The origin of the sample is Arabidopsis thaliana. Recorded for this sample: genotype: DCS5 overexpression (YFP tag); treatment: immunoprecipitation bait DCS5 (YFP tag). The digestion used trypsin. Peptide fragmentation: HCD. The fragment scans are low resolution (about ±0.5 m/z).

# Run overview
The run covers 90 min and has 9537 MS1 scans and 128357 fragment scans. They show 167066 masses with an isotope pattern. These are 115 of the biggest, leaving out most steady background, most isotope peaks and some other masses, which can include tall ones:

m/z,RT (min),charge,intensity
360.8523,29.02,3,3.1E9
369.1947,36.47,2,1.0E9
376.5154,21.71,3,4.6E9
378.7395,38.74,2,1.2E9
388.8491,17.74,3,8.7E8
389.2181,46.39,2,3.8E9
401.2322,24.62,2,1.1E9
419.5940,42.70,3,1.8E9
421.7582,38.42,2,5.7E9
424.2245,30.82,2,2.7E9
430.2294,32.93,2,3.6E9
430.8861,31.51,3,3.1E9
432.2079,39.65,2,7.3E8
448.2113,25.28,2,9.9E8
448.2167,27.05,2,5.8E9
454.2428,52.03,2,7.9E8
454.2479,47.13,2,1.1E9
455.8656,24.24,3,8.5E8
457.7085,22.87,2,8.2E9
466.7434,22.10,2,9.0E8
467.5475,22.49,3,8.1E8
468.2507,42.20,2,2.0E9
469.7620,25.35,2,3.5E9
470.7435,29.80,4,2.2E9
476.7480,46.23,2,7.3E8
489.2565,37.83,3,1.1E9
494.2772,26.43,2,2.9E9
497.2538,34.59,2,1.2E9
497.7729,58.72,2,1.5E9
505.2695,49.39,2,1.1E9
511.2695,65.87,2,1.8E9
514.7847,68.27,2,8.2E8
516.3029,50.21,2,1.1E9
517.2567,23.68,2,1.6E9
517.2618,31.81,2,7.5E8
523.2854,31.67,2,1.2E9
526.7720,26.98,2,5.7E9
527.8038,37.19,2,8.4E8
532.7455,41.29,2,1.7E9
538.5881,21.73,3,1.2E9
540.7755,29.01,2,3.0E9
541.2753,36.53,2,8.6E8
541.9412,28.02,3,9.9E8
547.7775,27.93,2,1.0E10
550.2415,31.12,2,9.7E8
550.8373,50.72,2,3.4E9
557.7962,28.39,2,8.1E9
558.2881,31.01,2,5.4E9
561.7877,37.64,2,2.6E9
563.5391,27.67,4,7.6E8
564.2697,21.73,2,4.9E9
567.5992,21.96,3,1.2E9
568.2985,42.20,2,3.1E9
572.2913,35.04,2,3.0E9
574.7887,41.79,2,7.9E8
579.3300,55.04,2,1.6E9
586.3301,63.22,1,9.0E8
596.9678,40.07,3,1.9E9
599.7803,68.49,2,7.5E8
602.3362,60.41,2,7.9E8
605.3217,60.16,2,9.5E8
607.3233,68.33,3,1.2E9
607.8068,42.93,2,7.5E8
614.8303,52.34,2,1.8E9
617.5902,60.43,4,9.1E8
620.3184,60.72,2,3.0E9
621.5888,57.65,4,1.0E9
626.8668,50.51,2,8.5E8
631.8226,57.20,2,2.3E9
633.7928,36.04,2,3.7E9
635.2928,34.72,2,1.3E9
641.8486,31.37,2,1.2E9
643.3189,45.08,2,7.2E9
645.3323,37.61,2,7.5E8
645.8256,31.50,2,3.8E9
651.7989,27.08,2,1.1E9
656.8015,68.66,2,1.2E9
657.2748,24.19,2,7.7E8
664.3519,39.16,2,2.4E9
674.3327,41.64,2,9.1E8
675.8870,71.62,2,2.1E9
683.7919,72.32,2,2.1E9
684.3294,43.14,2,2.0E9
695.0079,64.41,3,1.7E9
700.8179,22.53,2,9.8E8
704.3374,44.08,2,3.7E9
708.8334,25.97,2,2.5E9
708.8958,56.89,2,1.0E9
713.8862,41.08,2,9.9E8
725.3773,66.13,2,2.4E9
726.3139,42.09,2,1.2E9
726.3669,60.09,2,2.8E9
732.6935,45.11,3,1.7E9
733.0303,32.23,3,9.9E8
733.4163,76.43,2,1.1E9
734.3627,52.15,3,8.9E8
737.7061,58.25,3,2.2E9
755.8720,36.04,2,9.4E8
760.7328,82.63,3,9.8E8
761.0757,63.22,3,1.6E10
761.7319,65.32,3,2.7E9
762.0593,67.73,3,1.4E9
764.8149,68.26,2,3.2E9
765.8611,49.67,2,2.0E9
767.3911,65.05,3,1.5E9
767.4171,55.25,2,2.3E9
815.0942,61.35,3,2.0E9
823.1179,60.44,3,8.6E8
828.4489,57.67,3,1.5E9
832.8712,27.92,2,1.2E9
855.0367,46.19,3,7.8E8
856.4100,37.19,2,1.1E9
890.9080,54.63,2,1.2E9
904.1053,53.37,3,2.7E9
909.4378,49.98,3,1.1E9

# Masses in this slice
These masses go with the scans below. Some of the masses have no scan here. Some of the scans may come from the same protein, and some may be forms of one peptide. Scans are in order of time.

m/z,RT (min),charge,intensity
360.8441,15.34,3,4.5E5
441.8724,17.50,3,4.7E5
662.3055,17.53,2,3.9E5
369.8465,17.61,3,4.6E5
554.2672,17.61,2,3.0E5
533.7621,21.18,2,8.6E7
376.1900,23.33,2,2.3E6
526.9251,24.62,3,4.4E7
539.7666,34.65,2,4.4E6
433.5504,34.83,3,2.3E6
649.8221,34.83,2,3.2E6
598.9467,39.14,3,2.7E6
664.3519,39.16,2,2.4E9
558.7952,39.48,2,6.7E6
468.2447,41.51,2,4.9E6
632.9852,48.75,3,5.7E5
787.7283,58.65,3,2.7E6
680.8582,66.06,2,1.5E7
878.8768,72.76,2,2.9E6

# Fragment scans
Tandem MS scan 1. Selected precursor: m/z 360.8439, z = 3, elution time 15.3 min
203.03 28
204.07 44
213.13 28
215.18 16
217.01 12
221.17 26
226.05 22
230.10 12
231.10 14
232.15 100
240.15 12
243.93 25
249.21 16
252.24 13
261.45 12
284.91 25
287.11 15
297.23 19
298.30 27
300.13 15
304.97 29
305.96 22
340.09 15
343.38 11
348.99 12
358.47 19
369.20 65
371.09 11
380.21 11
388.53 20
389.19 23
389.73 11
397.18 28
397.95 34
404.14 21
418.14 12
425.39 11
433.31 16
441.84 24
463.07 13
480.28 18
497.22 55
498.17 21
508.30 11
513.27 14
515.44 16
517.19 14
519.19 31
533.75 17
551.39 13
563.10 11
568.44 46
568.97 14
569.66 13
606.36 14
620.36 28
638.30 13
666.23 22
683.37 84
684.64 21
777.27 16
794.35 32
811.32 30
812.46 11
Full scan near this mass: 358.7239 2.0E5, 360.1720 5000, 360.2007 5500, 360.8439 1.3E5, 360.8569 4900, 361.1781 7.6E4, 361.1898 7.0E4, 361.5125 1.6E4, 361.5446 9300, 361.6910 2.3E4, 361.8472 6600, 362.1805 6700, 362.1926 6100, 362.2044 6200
Proposed sequence: PTAQDAQHGR, probability 0.99
Protein: E3 ubiquitin-protein ligase KEG (KEG, Q9FY48)
Fragment assignments: 232.15 y2 | 284.91 y5^2 | 369.20 y3 | 380.21 b4-H2O | 425.39 b8^2 | 441.84 y8^2 | 480.28 y4-NH3 | 497.22 y4 | 498.17 y4 isotope | 513.27 b5 | 568.44 y5 | 683.37 y6 | 811.32 y7 | 812.46 y7 isotope

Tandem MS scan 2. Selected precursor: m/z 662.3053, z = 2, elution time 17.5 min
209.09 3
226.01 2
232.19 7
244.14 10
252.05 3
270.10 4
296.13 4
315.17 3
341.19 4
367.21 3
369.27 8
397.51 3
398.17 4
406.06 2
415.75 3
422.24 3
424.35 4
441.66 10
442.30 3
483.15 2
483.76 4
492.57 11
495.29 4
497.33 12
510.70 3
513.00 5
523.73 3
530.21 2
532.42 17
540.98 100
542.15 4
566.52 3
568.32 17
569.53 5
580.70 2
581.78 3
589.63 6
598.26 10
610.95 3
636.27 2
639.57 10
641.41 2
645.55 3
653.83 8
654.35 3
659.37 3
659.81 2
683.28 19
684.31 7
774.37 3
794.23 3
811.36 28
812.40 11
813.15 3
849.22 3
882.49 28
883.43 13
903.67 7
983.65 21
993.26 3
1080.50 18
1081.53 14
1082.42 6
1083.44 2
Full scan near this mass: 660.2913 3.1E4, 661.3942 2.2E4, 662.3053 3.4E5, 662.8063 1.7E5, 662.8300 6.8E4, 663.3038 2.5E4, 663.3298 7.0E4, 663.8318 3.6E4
Against scan 1, the neutral mass is about 243.09 Da heavier. Recurring here: scan 1's y2, y3, y4, y5, y6, y7 and y8^2.
Proposed sequence: GADPTAQDAQHGR, probability 0.99
Protein: E3 ubiquitin-protein ligase KEG (KEG, Q9FY48)
Fragment assignments: 232.19 y2 | 244.14 b3 | 341.19 b4 | 369.27 y3 | 424.35 b5-H2O | 441.66 y8^2 | 442.30 b5 | 492.57 y9^2 | 495.29 b6-H2O | 497.33 y4 | 540.98 y10^2 | 568.32 y5 | 598.26 y11^2 | 641.41 b7 | 683.28 y6 | 684.31 y6 isotope | 811.36 y7 | 812.40 y7 isotope | 882.49 y8 | 883.43 y8 isotope | 983.65 y9 | 1080.50 y10 | 1081.53 y10 isotope

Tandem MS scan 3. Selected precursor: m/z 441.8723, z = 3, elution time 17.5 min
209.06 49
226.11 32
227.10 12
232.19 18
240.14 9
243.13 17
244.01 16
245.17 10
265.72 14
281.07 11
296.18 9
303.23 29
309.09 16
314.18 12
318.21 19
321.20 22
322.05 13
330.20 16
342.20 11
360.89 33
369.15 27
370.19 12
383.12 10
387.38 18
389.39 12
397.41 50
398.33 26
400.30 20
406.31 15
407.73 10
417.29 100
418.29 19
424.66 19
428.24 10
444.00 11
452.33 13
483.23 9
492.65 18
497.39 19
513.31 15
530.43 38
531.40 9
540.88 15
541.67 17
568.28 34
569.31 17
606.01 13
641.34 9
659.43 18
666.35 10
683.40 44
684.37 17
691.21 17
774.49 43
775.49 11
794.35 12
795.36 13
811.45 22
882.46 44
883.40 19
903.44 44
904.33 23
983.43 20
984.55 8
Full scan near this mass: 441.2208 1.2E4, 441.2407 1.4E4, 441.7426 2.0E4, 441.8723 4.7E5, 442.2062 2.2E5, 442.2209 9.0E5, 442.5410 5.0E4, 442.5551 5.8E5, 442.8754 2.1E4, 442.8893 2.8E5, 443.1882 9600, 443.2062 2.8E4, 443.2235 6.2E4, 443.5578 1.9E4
Same neutral mass as scan 2, in a different charge state and at about the same time. Shared peaks include scan 2's y4, y5, y6, y7, y8, y9, y9^2 and y10^2.
Proposed sequence: GADPTAQDAQHGR, probability 0.99
Protein: E3 ubiquitin-protein ligase KEG (KEG, Q9FY48)
Fragment assignments: 226.11 b3-H2O | 232.19 y2 | 321.20 b7^2 | 342.20 y6^2 | 360.89 y10^3 | 369.15 y3 | 406.31 y7^2 | 492.65 y9^2 | 497.39 y4 | 513.31 b6 | 540.88 y10^2 | 568.28 y5 | 569.31 y5 isotope | 641.34 b7 | 683.40 y6 | 684.37 y6 isotope | 811.45 y7 | 882.46 y8 | 883.40 y8 isotope | 983.43 y9 | 984.55 y9 isotope

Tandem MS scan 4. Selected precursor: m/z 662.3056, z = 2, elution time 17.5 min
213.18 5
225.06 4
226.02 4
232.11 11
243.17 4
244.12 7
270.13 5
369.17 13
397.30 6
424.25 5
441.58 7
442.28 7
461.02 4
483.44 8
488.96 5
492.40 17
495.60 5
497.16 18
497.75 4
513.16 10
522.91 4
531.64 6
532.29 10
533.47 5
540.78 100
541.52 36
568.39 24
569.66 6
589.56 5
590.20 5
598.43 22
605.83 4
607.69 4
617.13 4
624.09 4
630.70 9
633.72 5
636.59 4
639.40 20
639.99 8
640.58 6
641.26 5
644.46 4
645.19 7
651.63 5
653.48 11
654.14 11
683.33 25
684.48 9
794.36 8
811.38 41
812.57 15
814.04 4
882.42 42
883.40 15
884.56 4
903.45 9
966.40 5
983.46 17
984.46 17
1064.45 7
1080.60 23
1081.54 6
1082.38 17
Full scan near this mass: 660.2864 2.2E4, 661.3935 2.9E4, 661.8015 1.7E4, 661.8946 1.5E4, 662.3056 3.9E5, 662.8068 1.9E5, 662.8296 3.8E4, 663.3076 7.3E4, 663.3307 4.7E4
The same precursor as scan 2 and at about the same time. Recurring here: that scan's y6, y7, y8, y9, y9^2, y10, y10^2 and y11^2.
Proposed sequence: GADPTAQDAQHGR, probability 0.99
Protein: E3 ubiquitin-protein ligase KEG (KEG, Q9FY48)
Fragment assignments: 226.02 b3-H2O | 232.11 y2 | 244.12 b3 | 369.17 y3 | 424.25 b5-H2O | 442.28 b5 | 492.40 y9^2 | 497.16 y4 | 513.16 b6 | 540.78 y10^2 | 568.39 y5 | 598.43 y11^2 | 641.26 b7 | 653.48 precursor-H2O^2 | 654.14 precursor-NH3^2 | 683.33 y6 | 684.48 y6 isotope | 794.36 y7-NH3 | 811.38 y7 | 812.57 y7 isotope | 882.42 y8 | 883.40 y8 isotope | 966.40 y9-NH3 | 983.46 y9 | 1064.45 a11 | 1080.60 y10 | 1081.54 y10 isotope

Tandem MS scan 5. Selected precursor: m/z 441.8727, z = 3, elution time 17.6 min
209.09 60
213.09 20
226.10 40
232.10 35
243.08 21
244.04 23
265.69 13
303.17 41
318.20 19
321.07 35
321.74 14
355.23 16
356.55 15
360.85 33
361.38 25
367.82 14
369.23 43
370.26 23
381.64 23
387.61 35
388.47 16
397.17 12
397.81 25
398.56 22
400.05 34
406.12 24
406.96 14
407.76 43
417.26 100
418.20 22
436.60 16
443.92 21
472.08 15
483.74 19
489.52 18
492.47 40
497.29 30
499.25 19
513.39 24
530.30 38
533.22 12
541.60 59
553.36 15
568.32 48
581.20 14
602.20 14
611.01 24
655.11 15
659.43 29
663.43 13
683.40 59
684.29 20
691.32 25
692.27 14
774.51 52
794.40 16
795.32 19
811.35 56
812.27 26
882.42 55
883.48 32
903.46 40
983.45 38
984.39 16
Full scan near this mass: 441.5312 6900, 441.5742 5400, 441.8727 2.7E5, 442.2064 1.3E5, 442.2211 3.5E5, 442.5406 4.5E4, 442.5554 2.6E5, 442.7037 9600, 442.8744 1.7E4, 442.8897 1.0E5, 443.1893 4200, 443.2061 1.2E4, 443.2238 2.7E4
The same neutral mass as scan 2, at another charge and at about the same time. Shared peaks include scan 2's y3, y4, y5, y6, y7, y8, y9 and y9^2.
Proposed sequence: GADPTAQDAQHGR, probability 0.99
Protein: E3 ubiquitin-protein ligase KEG (KEG, Q9FY48)
Fragment assignments: 226.10 b3-H2O | 232.10 y2 | 244.04 b3 | 321.07 b7^2 | 360.85 y10^3 | 369.23 y3 | 406.12 y7^2 | 492.47 y9^2 | 497.29 y4 | 513.39 b6 | 568.32 y5 | 683.40 y6 | 684.29 y6 isotope | 794.40 y7-NH3 | 811.35 y7 | 812.27 y7 isotope | 882.42 y8 | 883.48 y8 isotope | 983.45 y9 | 984.39 y9 isotope

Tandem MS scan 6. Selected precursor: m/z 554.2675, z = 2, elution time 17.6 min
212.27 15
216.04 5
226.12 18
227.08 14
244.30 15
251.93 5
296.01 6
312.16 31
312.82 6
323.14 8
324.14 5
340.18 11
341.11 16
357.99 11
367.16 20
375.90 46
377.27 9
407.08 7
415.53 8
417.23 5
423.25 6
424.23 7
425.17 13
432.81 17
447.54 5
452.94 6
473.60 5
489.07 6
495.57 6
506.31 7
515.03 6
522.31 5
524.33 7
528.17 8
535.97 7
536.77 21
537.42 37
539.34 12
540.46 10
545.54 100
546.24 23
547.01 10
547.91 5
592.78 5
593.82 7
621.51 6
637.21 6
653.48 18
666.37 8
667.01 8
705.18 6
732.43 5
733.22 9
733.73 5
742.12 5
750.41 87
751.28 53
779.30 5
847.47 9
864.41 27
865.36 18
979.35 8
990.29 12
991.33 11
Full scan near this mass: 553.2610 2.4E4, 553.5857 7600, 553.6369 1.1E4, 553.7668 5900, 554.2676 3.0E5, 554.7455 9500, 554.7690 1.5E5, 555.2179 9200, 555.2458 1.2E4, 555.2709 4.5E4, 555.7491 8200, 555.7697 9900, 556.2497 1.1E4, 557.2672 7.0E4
Proposed sequence: QDNPNNLHR, probability 0.99
Protein: E3 ubiquitin-protein ligase KEG (KEG, Q9FY48)
Fragment assignments: 216.04 a2 | 226.12 b2-H2O | 244.30 b2 | 312.16 y2 | 340.18 b3-H2O | 341.11 b3-NH3 | 357.99 b3 | 375.90 y6^2 | 425.17 y3 | 432.81 y7^2 | 522.31 y4-NH3 | 539.34 y4 | 545.54 precursor-H2O^2 | 653.48 y5 | 666.37 b6-NH3 | 732.43 y6-H2O | 750.41 y6 | 751.28 y6 isotope | 779.30 b7-NH3 | 847.47 y7-NH3 | 864.41 y7 | 865.36 y7 isotope | 979.35 y8

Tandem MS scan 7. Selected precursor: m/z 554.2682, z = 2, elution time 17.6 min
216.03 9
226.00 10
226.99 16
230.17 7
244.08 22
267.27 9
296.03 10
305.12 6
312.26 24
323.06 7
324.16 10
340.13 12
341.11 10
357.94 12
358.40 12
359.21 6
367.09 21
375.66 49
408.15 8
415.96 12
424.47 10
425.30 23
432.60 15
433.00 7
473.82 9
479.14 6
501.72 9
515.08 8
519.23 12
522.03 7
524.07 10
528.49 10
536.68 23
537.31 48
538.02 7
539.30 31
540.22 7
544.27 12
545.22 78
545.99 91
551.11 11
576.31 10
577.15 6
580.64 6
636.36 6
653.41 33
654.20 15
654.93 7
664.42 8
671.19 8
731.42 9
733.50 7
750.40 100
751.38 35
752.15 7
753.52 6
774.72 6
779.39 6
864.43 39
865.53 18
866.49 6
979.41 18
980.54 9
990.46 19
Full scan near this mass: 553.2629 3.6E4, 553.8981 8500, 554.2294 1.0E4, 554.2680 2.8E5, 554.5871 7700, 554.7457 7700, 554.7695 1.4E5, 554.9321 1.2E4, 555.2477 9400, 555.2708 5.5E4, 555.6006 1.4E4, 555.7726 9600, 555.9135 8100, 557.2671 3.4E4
Same precursor as scan 6 and at about the same time. The peaks in common include that scan's y2, y3, y4, y5, y6, y6^2, y7 and y8.
Proposed sequence: QDNPNNLHR, probability 0.99
Protein: E3 ubiquitin-protein ligase KEG (KEG, Q9FY48)
Fragment assignments: 216.03 a2 | 226.00 b2-H2O | 226.99 b2-NH3 | 244.08 b2 | 312.26 y2 | 340.13 b3-H2O | 375.66 y6^2 | 425.30 y3 | 539.30 y4 | 540.22 y4 isotope | 545.22 precursor-H2O^2 | 636.36 y5-NH3 | 653.41 y5 | 733.50 y6-NH3 | 750.40 y6 | 751.38 y6 isotope | 779.39 b7-NH3 | 864.43 y7 | 865.53 y7 isotope | 979.41 y8 | 980.54 y8 isotope

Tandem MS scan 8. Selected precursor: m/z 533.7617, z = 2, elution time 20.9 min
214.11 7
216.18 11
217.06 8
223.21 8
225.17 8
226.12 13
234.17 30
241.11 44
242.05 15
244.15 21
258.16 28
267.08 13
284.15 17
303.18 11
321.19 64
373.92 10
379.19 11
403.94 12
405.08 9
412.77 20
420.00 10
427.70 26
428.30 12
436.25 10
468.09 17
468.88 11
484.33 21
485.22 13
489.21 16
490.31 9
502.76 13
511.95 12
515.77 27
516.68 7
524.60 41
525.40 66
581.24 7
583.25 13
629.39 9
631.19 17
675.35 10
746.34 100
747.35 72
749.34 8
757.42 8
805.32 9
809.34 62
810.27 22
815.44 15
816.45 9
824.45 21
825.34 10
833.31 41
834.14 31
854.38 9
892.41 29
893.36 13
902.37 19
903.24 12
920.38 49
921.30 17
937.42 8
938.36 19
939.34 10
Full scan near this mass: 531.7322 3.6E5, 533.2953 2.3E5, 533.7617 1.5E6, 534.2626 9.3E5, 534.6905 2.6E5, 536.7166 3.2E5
Proposed sequence: TRPEFDSSK, probability 0.99
Protein: E3 ubiquitin-protein ligase KEG (KEG, Q9FY48)
Fragment assignments: 234.17 y2 | 241.11 b2-NH3 | 258.16 b2 | 303.18 y3-H2O | 321.19 y3 | 436.25 y4 | 484.33 b4 | 524.60 precursor-H2O^2 | 583.25 y5 | 746.34 b6 | 809.34 y7 | 810.27 y7 isotope | 815.44 b7-H2O | 816.45 b7-H2O isotope | 833.31 b7 | 892.41 a8 | 902.37 b8-H2O | 903.24 b8-H2O isotope | 920.38 b8 | 921.30 b8 isotope

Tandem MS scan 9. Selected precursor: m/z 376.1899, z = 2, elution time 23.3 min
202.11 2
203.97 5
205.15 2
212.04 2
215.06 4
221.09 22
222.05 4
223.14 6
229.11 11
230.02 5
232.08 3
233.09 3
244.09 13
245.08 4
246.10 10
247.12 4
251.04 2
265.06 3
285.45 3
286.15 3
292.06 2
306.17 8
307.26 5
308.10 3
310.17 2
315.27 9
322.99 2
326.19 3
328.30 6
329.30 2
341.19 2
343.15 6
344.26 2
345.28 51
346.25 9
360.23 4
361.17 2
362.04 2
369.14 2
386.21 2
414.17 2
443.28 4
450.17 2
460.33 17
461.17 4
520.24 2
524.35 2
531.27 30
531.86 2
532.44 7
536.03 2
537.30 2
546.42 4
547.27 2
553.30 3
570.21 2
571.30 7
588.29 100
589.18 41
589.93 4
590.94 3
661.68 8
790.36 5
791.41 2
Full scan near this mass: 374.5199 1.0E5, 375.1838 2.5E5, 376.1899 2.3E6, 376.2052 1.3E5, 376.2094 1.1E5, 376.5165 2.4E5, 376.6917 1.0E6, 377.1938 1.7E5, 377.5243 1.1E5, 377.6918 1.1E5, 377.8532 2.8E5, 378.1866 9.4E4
Proposed sequence: YGADVAR, probability 0.90
Protein: E3 ubiquitin-protein ligase KEG (KEG, Q9FY48)
Fragment assignments: 221.09 b2 | 229.11 y2-NH3 | 246.10 y2 | 345.28 y3 | 443.28 y4-NH3 | 460.33 y4 | 461.17 y4 isotope | 531.27 y5 | 571.30 y6-NH3 | 588.29 y6 | 589.18 y6 isotope

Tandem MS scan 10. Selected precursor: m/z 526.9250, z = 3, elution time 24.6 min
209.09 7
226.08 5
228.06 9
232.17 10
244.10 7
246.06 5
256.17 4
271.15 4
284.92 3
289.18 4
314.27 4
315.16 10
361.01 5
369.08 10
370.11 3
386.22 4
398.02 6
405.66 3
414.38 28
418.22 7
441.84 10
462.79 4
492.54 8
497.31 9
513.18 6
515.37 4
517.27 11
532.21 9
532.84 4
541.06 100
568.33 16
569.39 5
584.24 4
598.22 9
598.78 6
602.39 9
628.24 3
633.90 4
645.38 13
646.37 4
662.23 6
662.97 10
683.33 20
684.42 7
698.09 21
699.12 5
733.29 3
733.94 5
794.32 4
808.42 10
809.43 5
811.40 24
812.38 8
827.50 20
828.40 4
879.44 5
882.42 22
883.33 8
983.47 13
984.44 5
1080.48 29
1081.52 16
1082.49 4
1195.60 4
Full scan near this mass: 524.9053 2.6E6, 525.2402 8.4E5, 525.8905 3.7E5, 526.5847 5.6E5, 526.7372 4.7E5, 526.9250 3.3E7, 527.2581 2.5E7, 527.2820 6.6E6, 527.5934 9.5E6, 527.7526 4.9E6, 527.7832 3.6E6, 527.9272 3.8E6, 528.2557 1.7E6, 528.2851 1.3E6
Compared with scan 4, the neutral mass is about 255.16 Da heavier. Shared peaks include scan 4's y6, y7, y8, y9, y9^2, y10, y10^2 and y11^2.
Proposed sequence: LAAGADPTAQDAQHGR, probability 0.99
Protein: E3 ubiquitin-protein ligase KEG (KEG, Q9FY48)
Fragment assignments: 232.17 y2 | 256.17 b3 | 369.08 y3 | 370.11 y3 isotope | 441.84 y8^2 | 492.54 y9^2 | 497.31 y4 | 541.06 y10^2 | 568.33 y5 | 569.39 y5 isotope | 598.22 y11^2 | 633.90 y12^2 | 662.23 y13^2 | 683.33 y6 | 684.42 y6 isotope | 698.09 y14^2 | 733.29 y15^2 | 794.32 y7-NH3 | 811.40 y7 | 812.38 y7 isotope | 879.44 b10-NH3 | 882.42 y8 | 883.33 y8 isotope | 983.47 y9 | 984.44 y9 isotope | 1080.48 y10 | 1081.52 y10 isotope | 1195.60 y11

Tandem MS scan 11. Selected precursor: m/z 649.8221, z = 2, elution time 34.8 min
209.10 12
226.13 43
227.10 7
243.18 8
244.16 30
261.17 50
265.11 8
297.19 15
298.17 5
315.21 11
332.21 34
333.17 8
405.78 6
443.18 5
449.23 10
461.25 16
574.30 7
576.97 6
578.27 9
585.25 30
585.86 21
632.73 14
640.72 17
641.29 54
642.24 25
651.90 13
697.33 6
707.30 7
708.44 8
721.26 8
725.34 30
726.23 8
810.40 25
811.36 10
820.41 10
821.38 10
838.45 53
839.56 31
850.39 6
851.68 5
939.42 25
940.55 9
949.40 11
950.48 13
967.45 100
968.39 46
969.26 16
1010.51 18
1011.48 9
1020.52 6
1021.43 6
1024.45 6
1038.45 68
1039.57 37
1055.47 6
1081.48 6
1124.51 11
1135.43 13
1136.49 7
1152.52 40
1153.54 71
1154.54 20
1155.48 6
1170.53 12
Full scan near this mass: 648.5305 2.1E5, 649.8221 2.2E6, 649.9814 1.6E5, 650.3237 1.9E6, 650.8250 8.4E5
Proposed sequence: EYREFIEANK, probability 0.99
Protein: NADPH-dependent thioredoxin reductase 3 (NTRC, O22229)
Fragment assignments: 243.18 y2-H2O | 244.16 y2-NH3 | 261.17 y2 | 265.11 a2 | 315.21 y3-NH3 | 332.21 y3 | 443.18 y4-H2O | 449.23 b3 | 461.25 y4 | 574.30 y5 | 578.27 b4 | 585.25 y9^2 | 641.29 precursor-H2O^2 | 697.33 a5 | 707.30 b5-H2O | 721.26 y6 | 725.34 b5 | 726.23 b5 isotope | 810.40 a6 | 820.41 b6-H2O | 821.38 b6-NH3 | 838.45 b6 | 839.56 b6 isotope | 850.39 y7 | 949.40 b7-H2O | 950.48 b7-NH3 | 967.45 b7 | 968.39 b7 isotope | 1010.51 a8 | 1020.52 b8-H2O | 1038.45 b8 | 1039.57 b8 isotope | 1124.51 a9 | 1135.43 b9-NH3 | 1136.49 b9-NH3 isotope | 1152.52 b9

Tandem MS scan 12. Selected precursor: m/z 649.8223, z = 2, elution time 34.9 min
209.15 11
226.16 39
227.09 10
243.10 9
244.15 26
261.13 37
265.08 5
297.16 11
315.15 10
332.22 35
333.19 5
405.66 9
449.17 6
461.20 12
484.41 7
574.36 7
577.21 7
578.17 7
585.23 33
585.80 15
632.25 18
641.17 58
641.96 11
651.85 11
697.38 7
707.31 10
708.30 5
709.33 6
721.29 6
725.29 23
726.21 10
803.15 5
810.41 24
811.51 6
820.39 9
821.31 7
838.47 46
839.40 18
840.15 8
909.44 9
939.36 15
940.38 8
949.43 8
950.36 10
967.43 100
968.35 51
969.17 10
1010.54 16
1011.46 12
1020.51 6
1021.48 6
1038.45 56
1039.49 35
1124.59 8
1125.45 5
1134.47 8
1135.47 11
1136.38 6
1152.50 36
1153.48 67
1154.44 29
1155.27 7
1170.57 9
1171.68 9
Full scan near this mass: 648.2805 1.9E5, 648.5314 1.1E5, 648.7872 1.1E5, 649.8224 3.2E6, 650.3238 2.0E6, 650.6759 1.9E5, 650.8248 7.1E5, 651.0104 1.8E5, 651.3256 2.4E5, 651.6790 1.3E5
Same precursor as scan 11 and at about the same time. Recurring here: that scan's b8, b9, y2, y3, y4, y5, y6 and y9^2.
Proposed sequence: EYREFIEANK, probability 0.99
Protein: NADPH-dependent thioredoxin reductase 3 (NTRC, O22229)
Fragment assignments: 243.10 y2-H2O | 244.15 y2-NH3 | 261.13 y2 | 265.08 a2 | 315.15 y3-NH3 | 332.22 y3 | 449.17 b3 | 461.20 y4 | 574.36 y5 | 585.23 y9^2 | 641.17 precursor-H2O^2 | 697.38 a5 | 707.31 b5-H2O | 721.29 y6 | 725.29 b5 | 726.21 b5 isotope | 810.41 a6 | 820.39 b6-H2O | 838.47 b6 | 839.40 b6 isotope | 949.43 b7-H2O | 950.36 b7-NH3 | 967.43 b7 | 968.35 b7 isotope | 1020.51 b8-H2O | 1021.48 b8-NH3 | 1038.45 b8 | 1039.49 b8 isotope | 1124.59 a9 | 1134.47 b9-H2O | 1135.47 b9-NH3 | 1136.38 b9-NH3 isotope | 1152.50 b9

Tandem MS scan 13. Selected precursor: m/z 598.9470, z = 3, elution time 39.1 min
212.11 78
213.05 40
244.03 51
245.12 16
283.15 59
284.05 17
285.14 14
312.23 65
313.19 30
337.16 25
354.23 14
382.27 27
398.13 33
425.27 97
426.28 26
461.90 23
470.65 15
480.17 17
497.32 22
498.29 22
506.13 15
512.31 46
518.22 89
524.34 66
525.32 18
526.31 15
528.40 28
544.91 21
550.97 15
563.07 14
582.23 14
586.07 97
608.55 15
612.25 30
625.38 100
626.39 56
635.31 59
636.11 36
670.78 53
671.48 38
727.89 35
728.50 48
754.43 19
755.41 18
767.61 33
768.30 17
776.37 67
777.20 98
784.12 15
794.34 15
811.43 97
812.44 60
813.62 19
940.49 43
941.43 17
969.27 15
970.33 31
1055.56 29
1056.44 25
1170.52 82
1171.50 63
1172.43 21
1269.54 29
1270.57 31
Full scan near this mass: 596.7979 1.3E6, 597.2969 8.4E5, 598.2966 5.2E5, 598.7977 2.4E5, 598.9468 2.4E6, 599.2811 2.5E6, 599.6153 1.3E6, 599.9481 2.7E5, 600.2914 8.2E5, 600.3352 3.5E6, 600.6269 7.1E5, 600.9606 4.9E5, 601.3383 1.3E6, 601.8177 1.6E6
Proposed sequence: GADPNAVDDEGETVLHR, probability 0.99
Protein: E3 ubiquitin-protein ligase KEG (KEG, Q9FY48)
Fragment assignments: 244.03 b3 | 312.23 y2 | 425.27 y3 | 426.28 y3 isotope | 461.90 y8-H2O^2 | 470.65 y8^2 | 498.29 a6 | 518.22 y14^3 | 524.34 y4 | 525.32 y4 isotope | 528.40 y9^2 | 586.07 y10^2 or b12^2 | 625.38 y5 | 635.31 y11^2 | 670.78 y12^2 | 727.89 y13^2 | 754.43 y6 | 776.37 y14^2 | 794.34 y7-NH3 | 811.43 y7 | 812.44 y7 isotope | 940.49 y8 | 941.43 y8 isotope | 1055.56 y9 | 1170.52 y10 | 1171.50 y10 isotope | 1269.54 y11

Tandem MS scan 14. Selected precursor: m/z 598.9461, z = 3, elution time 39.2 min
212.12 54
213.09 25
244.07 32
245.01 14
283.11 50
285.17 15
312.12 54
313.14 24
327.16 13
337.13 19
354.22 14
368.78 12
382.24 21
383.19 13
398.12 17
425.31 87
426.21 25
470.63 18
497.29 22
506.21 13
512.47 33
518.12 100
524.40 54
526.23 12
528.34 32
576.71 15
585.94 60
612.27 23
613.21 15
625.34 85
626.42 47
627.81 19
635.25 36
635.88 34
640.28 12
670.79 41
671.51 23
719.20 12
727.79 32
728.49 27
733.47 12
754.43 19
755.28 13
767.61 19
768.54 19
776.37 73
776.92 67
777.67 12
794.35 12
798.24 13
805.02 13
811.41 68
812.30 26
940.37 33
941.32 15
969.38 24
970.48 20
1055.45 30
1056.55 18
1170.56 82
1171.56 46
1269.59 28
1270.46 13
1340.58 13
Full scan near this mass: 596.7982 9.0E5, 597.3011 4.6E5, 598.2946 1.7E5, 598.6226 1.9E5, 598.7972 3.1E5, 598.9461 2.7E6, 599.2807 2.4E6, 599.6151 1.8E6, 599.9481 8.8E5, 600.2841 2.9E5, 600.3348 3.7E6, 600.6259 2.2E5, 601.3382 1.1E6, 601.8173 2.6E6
Same precursor as scan 13 and at about the same time. The peaks in common include that scan's y9^2, y10, y11, y11^2, y12^2, y13^2, y14^2 and y14^3.
Proposed sequence: GADPNAVDDEGETVLHR, probability 0.99
Protein: E3 ubiquitin-protein ligase KEG (KEG, Q9FY48)
Fragment assignments: 244.07 b3 | 312.12 y2 | 425.31 y3 | 426.21 y3 isotope | 470.63 y8^2 | 506.21 y4-H2O | 518.12 y14^3 | 524.40 y4 | 526.23 b6 | 528.34 y9^2 | 576.71 b12-H2O^2 or y10-H2O^2 | 585.94 y10^2 or b12^2 | 625.34 y5 | 635.25 y11^2 | 670.79 y12^2 | 727.79 y13^2 | 733.47 b15-H2O^2 | 754.43 y6 | 776.37 y14^2 | 794.35 y7-NH3 | 811.41 y7 | 812.30 y7 isotope | 940.37 y8 | 941.32 y8 isotope | 1055.45 y9 | 1056.55 y9 isotope | 1170.56 y10 | 1171.56 y10 isotope | 1269.59 y11 | 1270.46 y11 isotope | 1340.58 y12

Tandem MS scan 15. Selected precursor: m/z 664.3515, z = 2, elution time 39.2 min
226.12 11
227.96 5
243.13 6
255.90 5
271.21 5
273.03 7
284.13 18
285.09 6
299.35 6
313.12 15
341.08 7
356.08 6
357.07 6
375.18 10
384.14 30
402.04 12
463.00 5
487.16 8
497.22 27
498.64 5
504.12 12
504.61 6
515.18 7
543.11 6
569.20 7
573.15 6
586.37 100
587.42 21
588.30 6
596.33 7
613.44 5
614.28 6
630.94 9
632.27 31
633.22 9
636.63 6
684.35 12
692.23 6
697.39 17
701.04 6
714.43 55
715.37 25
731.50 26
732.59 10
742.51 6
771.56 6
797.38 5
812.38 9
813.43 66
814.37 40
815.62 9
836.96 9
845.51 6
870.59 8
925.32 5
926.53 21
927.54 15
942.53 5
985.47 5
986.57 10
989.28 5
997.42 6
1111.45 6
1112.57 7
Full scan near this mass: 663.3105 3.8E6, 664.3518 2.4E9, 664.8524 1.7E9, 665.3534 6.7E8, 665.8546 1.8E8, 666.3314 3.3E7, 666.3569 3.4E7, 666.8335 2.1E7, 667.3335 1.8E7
Proposed sequence: SIKADVTVSHDR, probability 0.65
Protein: Galactinol synthase 6 (GOLS6, Q8H1S1), if the peptide is right
Fragment assignments: 273.03 y2-NH3 | 487.16 a5 | 497.22 b5-H2O or y4-NH3 | 515.18 b5 | 613.44 y5 | 614.28 b6 | 697.39 b7-H2O or y6-NH3 | 714.43 y6 | 797.38 b8-NH3 | 813.43 y7

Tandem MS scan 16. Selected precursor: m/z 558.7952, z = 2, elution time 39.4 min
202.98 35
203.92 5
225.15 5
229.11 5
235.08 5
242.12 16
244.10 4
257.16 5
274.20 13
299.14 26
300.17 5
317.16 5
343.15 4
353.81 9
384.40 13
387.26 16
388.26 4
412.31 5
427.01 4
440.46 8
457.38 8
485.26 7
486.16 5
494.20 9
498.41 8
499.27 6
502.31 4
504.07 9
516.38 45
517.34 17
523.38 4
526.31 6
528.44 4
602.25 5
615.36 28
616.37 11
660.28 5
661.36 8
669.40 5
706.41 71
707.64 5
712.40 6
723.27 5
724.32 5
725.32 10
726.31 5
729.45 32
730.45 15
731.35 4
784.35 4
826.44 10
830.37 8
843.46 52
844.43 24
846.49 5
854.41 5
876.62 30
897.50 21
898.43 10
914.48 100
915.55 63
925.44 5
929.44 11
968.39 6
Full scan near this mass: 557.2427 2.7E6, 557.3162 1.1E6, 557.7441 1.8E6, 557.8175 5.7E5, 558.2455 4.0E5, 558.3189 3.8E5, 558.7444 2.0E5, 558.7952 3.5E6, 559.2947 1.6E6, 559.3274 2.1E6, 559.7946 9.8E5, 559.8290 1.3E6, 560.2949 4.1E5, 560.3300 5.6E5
Proposed sequence: AMANNVELVR, probability 0.99
Protein: E3 ubiquitin-protein ligase KEG (KEG, Q9FY48)
Fragment assignments: 202.98 b2 | 274.20 y2 or b3 | 387.26 y3 | 485.26 b5-NH3 | 498.41 y4-H2O | 502.31 b5 | 516.38 y4 | 517.34 y4 isotope | 523.38 y9^2 | 615.36 y5 | 616.37 y5 isotope | 729.45 y6 | 730.45 y6 isotope | 826.44 b8-NH3 or y7-NH3 | 843.46 y7 | 844.43 y7 isotope | 897.50 y8-NH3 | 898.43 y8-NH3 isotope | 914.48 y8 | 915.55 y8 isotope | 925.44 b9-NH3

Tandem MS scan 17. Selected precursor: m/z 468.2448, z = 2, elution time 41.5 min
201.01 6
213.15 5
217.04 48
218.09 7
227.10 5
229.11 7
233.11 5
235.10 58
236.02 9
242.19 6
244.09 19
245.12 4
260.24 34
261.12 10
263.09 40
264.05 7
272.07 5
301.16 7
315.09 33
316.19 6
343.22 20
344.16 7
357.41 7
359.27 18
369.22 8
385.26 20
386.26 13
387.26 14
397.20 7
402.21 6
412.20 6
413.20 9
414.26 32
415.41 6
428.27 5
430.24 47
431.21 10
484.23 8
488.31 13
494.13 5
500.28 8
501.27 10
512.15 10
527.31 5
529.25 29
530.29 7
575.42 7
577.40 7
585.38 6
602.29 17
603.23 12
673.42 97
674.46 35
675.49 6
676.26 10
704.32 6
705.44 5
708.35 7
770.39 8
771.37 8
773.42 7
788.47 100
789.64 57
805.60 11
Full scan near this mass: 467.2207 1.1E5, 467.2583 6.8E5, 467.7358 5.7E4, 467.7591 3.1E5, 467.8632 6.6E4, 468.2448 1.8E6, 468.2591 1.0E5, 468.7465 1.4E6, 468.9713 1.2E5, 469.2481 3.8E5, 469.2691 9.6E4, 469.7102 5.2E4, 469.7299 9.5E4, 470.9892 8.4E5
Proposed sequence: FDANEVIK, probability 0.99
Protein: Fatty acid amide hydrolase (FAAH, Q7XJJ7)
Fragment assignments: 235.10 a2 | 242.19 y2-H2O | 260.24 y2 | 263.09 b2 | 359.27 y3 | 488.31 y4 | 585.38 y5-NH3 | 602.29 y5 | 673.42 y6 | 674.46 y6 isotope | 676.26 b6 | 770.39 y7-H2O | 771.37 b7-H2O or y7-NH3 | 788.47 y7 | 789.64 y7 isotope

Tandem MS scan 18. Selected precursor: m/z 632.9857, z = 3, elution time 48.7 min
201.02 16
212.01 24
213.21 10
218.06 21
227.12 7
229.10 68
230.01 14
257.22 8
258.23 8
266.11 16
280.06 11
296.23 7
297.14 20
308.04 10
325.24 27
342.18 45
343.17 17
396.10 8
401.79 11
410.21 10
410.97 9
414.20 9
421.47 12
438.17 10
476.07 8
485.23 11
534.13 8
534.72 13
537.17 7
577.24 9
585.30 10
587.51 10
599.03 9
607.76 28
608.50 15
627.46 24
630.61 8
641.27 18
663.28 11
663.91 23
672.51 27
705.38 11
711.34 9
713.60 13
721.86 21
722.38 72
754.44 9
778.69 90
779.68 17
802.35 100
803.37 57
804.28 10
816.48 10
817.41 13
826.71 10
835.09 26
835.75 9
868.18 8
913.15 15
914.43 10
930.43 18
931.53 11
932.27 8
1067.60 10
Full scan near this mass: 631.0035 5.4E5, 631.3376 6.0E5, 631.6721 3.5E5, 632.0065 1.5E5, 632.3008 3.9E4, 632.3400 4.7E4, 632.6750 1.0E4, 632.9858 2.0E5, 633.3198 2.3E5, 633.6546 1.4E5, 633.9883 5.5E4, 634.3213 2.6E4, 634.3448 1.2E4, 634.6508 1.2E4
Proposed sequence: NNLLVEFHQPQTEEAK, probability 0.99
Protein: NADPH-dependent thioredoxin reductase 3 (NTRC, O22229)
Fragment assignments: 201.02 a2 or y2-NH3 | 212.01 b2-NH3 | 218.06 y2 | 229.10 b2 | 342.18 b3 | 401.79 y7^2 | 534.72 y9^2 | 537.17 b5-NH3 | 577.24 y5 | 607.76 y10^2 | 672.51 y11^2 | 705.38 y6 | 711.34 b12^2 | 721.86 y12^2 | 778.69 y13^2 | 802.35 y7 | 803.37 y7 isotope | 835.09 y14^2 | 930.43 y8 | 931.53 y8 isotope

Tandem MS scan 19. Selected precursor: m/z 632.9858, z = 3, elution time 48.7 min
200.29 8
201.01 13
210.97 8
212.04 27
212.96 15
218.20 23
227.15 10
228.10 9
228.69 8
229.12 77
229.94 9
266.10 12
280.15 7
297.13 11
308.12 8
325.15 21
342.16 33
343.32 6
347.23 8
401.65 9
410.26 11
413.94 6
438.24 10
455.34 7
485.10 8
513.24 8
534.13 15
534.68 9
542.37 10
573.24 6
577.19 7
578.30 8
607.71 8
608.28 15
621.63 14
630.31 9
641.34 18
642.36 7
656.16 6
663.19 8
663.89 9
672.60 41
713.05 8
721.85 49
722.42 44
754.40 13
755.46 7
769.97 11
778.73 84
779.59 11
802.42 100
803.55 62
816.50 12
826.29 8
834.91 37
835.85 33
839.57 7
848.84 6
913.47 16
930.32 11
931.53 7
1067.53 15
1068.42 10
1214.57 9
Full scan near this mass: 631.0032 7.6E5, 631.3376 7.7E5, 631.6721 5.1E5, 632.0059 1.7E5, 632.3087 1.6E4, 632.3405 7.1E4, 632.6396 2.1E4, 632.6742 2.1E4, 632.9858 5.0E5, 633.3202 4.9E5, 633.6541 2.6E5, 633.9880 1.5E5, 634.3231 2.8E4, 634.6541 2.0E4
Same precursor as scan 18 and at about the same time. Recurring here: scan 18's y2, y5, y7, y7^2, y11^2, y12^2, y13^2 and y14^2.
Proposed sequence: NNLLVEFHQPQTEEAK, probability 0.99
Protein: NADPH-dependent thioredoxin reductase 3 (NTRC, O22229)
Fragment assignments: 200.29 y2-H2O | 212.04 b2-NH3 | 218.20 y2 | 229.12 b2 | 325.15 b3-NH3 | 342.16 b3 | 347.23 y3 | 401.65 y7^2 | 438.24 b4-NH3 | 455.34 b4 | 534.13 y9^2 | 577.19 y5 | 608.28 y10^2 | 672.60 y11^2 | 713.05 y12-H2O^2 | 721.85 y12^2 | 778.73 y13^2 | 802.42 y7 | 803.55 y7 isotope | 834.91 y14^2 | 913.47 y8-NH3 | 1067.53 y9 | 1068.42 y9 isotope | 1214.57 y10

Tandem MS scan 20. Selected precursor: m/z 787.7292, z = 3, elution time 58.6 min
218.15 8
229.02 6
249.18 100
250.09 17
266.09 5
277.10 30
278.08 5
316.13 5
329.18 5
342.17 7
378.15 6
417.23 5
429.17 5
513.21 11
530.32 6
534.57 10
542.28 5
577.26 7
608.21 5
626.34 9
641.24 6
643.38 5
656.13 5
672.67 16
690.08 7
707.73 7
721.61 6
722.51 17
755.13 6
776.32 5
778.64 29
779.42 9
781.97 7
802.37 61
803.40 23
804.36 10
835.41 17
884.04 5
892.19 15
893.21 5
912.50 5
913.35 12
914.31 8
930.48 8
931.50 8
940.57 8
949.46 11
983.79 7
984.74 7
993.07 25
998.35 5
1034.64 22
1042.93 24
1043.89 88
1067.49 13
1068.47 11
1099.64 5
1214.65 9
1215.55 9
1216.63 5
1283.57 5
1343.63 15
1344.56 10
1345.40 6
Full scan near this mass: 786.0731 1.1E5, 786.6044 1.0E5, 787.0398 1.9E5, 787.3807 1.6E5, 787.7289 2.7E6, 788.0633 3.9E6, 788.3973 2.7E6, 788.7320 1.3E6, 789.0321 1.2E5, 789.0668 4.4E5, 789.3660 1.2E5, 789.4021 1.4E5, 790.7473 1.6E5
Compared with scan 19, this peptide measures about 464.23 Da heavier. Shared peaks include that scan's y5, y7, y9, y9^2, y10, y11^2, y13^2 and y14^2.
Proposed sequence: YLTSNNLLVEFHQPQTEEAK, probability 0.99
Protein: NADPH-dependent thioredoxin reductase 3 (NTRC, O22229)
Fragment assignments: 218.15 y2 | 249.18 a2 | 277.10 b2 | 329.18 y3-H2O | 378.15 b3 | 534.57 y9^2 | 577.26 y5 | 672.67 y11^2 | 778.64 y13^2 | 781.97 precursor-H2O^3 | 802.37 y7 | 803.40 y7 isotope | 835.41 y14^2 | 892.19 y15^2 | 912.50 y8-H2O | 913.35 y8-NH3 | 914.31 y8-NH3 isotope | 930.48 y8 | 949.46 y16^2 | 1042.93 y18^2 | 1067.49 y9 | 1068.47 y9 isotope | 1214.65 y10 | 1343.63 y11 | 1344.56 y11 isotope

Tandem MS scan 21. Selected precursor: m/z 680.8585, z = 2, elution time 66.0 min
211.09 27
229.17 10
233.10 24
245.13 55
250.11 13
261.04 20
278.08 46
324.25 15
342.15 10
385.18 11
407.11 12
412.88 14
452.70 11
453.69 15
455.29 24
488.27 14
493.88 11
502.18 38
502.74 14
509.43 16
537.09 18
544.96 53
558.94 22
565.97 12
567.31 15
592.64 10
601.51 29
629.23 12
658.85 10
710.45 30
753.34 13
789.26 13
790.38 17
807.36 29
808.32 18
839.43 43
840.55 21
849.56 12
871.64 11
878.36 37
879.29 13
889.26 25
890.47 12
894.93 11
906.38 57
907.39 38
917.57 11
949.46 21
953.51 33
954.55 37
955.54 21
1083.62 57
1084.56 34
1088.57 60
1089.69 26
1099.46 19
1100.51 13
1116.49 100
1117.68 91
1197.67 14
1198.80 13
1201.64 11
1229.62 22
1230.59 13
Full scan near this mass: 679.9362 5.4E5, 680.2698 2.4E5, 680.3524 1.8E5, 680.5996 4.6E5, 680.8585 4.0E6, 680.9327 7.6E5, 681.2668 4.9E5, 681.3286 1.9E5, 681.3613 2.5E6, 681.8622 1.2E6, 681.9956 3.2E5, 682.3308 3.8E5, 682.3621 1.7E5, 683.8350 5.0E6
Proposed sequence: YNEDERVPLLL, probability 0.99
Protein: E3 ubiquitin-protein ligase KEG (KEG, Q9FY48)
Fragment assignments: 245.13 y2 | 250.11 a2 | 261.04 b2-NH3 | 278.08 b2 | 407.11 b3 | 453.69 b7^2 | 455.29 y4 | 502.18 b8^2 | 558.94 b9^2 | 710.45 y6 | 789.26 b6-H2O | 807.36 b6 | 808.32 b6 isotope | 839.43 y7 | 840.55 y7 isotope | 889.26 b7-NH3 | 906.38 b7 | 907.39 b7 isotope | 954.55 y8 | 955.54 y8 isotope | 1083.62 y9 | 1084.56 y9 isotope | 1099.46 b9-NH3 | 1100.51 b9-NH3 isotope | 1116.49 b9 | 1197.67 y10 | 1198.80 y10 isotope | 1201.64 a10 | 1229.62 b10 | 1230.59 b10 isotope

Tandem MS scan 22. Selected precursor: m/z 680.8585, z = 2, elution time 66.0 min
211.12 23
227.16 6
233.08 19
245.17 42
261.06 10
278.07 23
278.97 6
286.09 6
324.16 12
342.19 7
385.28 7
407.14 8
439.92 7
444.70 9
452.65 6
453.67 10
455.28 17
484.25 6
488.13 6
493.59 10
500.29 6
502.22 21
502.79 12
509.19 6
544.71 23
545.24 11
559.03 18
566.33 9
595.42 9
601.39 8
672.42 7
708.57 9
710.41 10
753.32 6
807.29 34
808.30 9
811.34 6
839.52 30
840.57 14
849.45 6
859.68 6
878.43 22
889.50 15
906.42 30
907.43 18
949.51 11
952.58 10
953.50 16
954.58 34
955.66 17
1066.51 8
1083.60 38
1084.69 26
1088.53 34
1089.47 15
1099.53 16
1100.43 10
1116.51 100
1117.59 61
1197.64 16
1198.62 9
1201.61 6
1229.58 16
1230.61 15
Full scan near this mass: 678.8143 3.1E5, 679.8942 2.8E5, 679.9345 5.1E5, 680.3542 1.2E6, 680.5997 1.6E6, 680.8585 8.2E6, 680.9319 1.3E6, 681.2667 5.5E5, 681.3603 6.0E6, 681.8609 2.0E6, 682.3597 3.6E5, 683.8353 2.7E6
The same precursor as scan 21 and at about the same time. Recurring here: scan 21's b10, y2, y4, y6, y7, y8, y9 and y10.
Proposed sequence: YNEDERVPLLL, probability 0.99
Protein: E3 ubiquitin-protein ligase KEG (KEG, Q9FY48)
Fragment assignments: 227.16 y2-H2O | 245.17 y2 | 261.06 b2-NH3 | 278.07 b2 | 407.14 b3 | 453.67 b7^2 | 455.28 y4 | 502.22 b8^2 | 710.41 y6 | 807.29 b6 | 808.30 b6 isotope | 839.52 y7 | 840.57 y7 isotope | 906.42 b7 | 907.43 b7 isotope | 954.58 y8 | 955.66 y8 isotope | 1083.60 y9 | 1084.69 y9 isotope | 1088.53 a9 | 1099.53 b9-NH3 | 1100.43 b9-NH3 isotope | 1116.51 b9 | 1117.59 b9 isotope | 1197.64 y10 | 1198.62 y10 isotope | 1201.61 a10 | 1229.58 b10 | 1230.61 b10 isotope

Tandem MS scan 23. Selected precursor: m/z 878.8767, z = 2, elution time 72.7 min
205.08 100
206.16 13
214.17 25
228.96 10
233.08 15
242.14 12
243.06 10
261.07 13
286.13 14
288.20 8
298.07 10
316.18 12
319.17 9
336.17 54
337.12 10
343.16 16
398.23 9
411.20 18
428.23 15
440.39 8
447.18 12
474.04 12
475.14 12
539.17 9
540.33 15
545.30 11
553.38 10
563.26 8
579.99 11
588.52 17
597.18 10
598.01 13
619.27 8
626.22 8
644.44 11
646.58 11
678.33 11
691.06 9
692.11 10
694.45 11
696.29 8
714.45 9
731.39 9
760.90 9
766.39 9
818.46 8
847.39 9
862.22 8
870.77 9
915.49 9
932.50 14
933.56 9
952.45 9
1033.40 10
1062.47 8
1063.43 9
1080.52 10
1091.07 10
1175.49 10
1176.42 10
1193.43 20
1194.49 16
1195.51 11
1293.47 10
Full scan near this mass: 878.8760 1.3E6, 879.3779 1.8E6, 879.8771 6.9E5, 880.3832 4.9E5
Proposed sequence: QIGEESSSGGFGGVEMW, probability 0.99
Protein: E3 ubiquitin-protein ligase KEG (KEG, Q9FY48)
Fragment assignments: 205.08 y1 | 214.17 a2 | 242.14 b2 | 336.17 y2 | 411.20 b4-NH3 | 428.23 b4 | 447.18 y3-H2O | 539.17 b5-H2O | 540.33 b5-NH3 | 626.22 b6-H2O | 644.44 b6 | 678.33 y6 | 731.39 b7 | 818.46 b8 | 847.39 a9 | 932.50 b10 | 933.56 b10 isotope | 1062.47 b11-NH3 | 1175.49 b13-H2O | 1176.42 b13-NH3 | 1193.43 b13 | 1194.49 b13 isotope

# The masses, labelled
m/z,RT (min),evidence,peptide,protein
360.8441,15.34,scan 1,PTAQDAQHGR,KEG
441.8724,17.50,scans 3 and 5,GADPTAQDAQHGR,KEG
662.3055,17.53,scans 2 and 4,GADPTAQDAQHGR,KEG
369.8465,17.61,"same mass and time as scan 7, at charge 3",QDNPNNLHR,KEG
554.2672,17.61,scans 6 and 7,QDNPNNLHR,KEG
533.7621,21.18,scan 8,TRPEFDSSK,KEG
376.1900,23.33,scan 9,YGADVAR,KEG
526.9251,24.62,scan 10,LAAGADPTAQDAQHGR,KEG
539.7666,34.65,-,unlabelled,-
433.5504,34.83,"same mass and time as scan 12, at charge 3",EYREFIEANK,NTRC
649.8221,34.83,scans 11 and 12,EYREFIEANK,NTRC
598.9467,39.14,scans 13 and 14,GADPNAVDDEGETVLHR,KEG
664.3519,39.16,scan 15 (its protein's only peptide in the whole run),SIKADVTVSHDR (uncertain),"GOLS6, if the peptide is right (rests on one peptide)"
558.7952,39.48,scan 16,AMANNVELVR,KEG
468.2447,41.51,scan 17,FDANEVIK,FAAH
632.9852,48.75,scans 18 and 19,NNLLVEFHQPQTEEAK,NTRC
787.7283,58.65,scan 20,YLTSNNLLVEFHQPQTEEAK,NTRC
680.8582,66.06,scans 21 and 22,YNEDERVPLLL,KEG
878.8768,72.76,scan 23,QIGEESSSGGFGGVEMW,KEG

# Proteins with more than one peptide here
- Scans 1, 2, 3, 4, 5, 6, 7, 8, 9, 10, 13, 14, 16, 21, 22 and 23: 10 peptides of E3 ubiquitin-protein ligase KEG (KEG, Q9FY48). These scans cover residues 17-27, 142-158, 249-255, 302-310, 466-474, 603-619, 712-727 and 734-743 of its 1625 residues.
- Scans 11, 12, 18, 19 and 20: 3 peptides of NADPH-dependent thioredoxin reductase 3 (NTRC, O22229). These scans cover residues 390-409 and 520-529 of its 529 residues.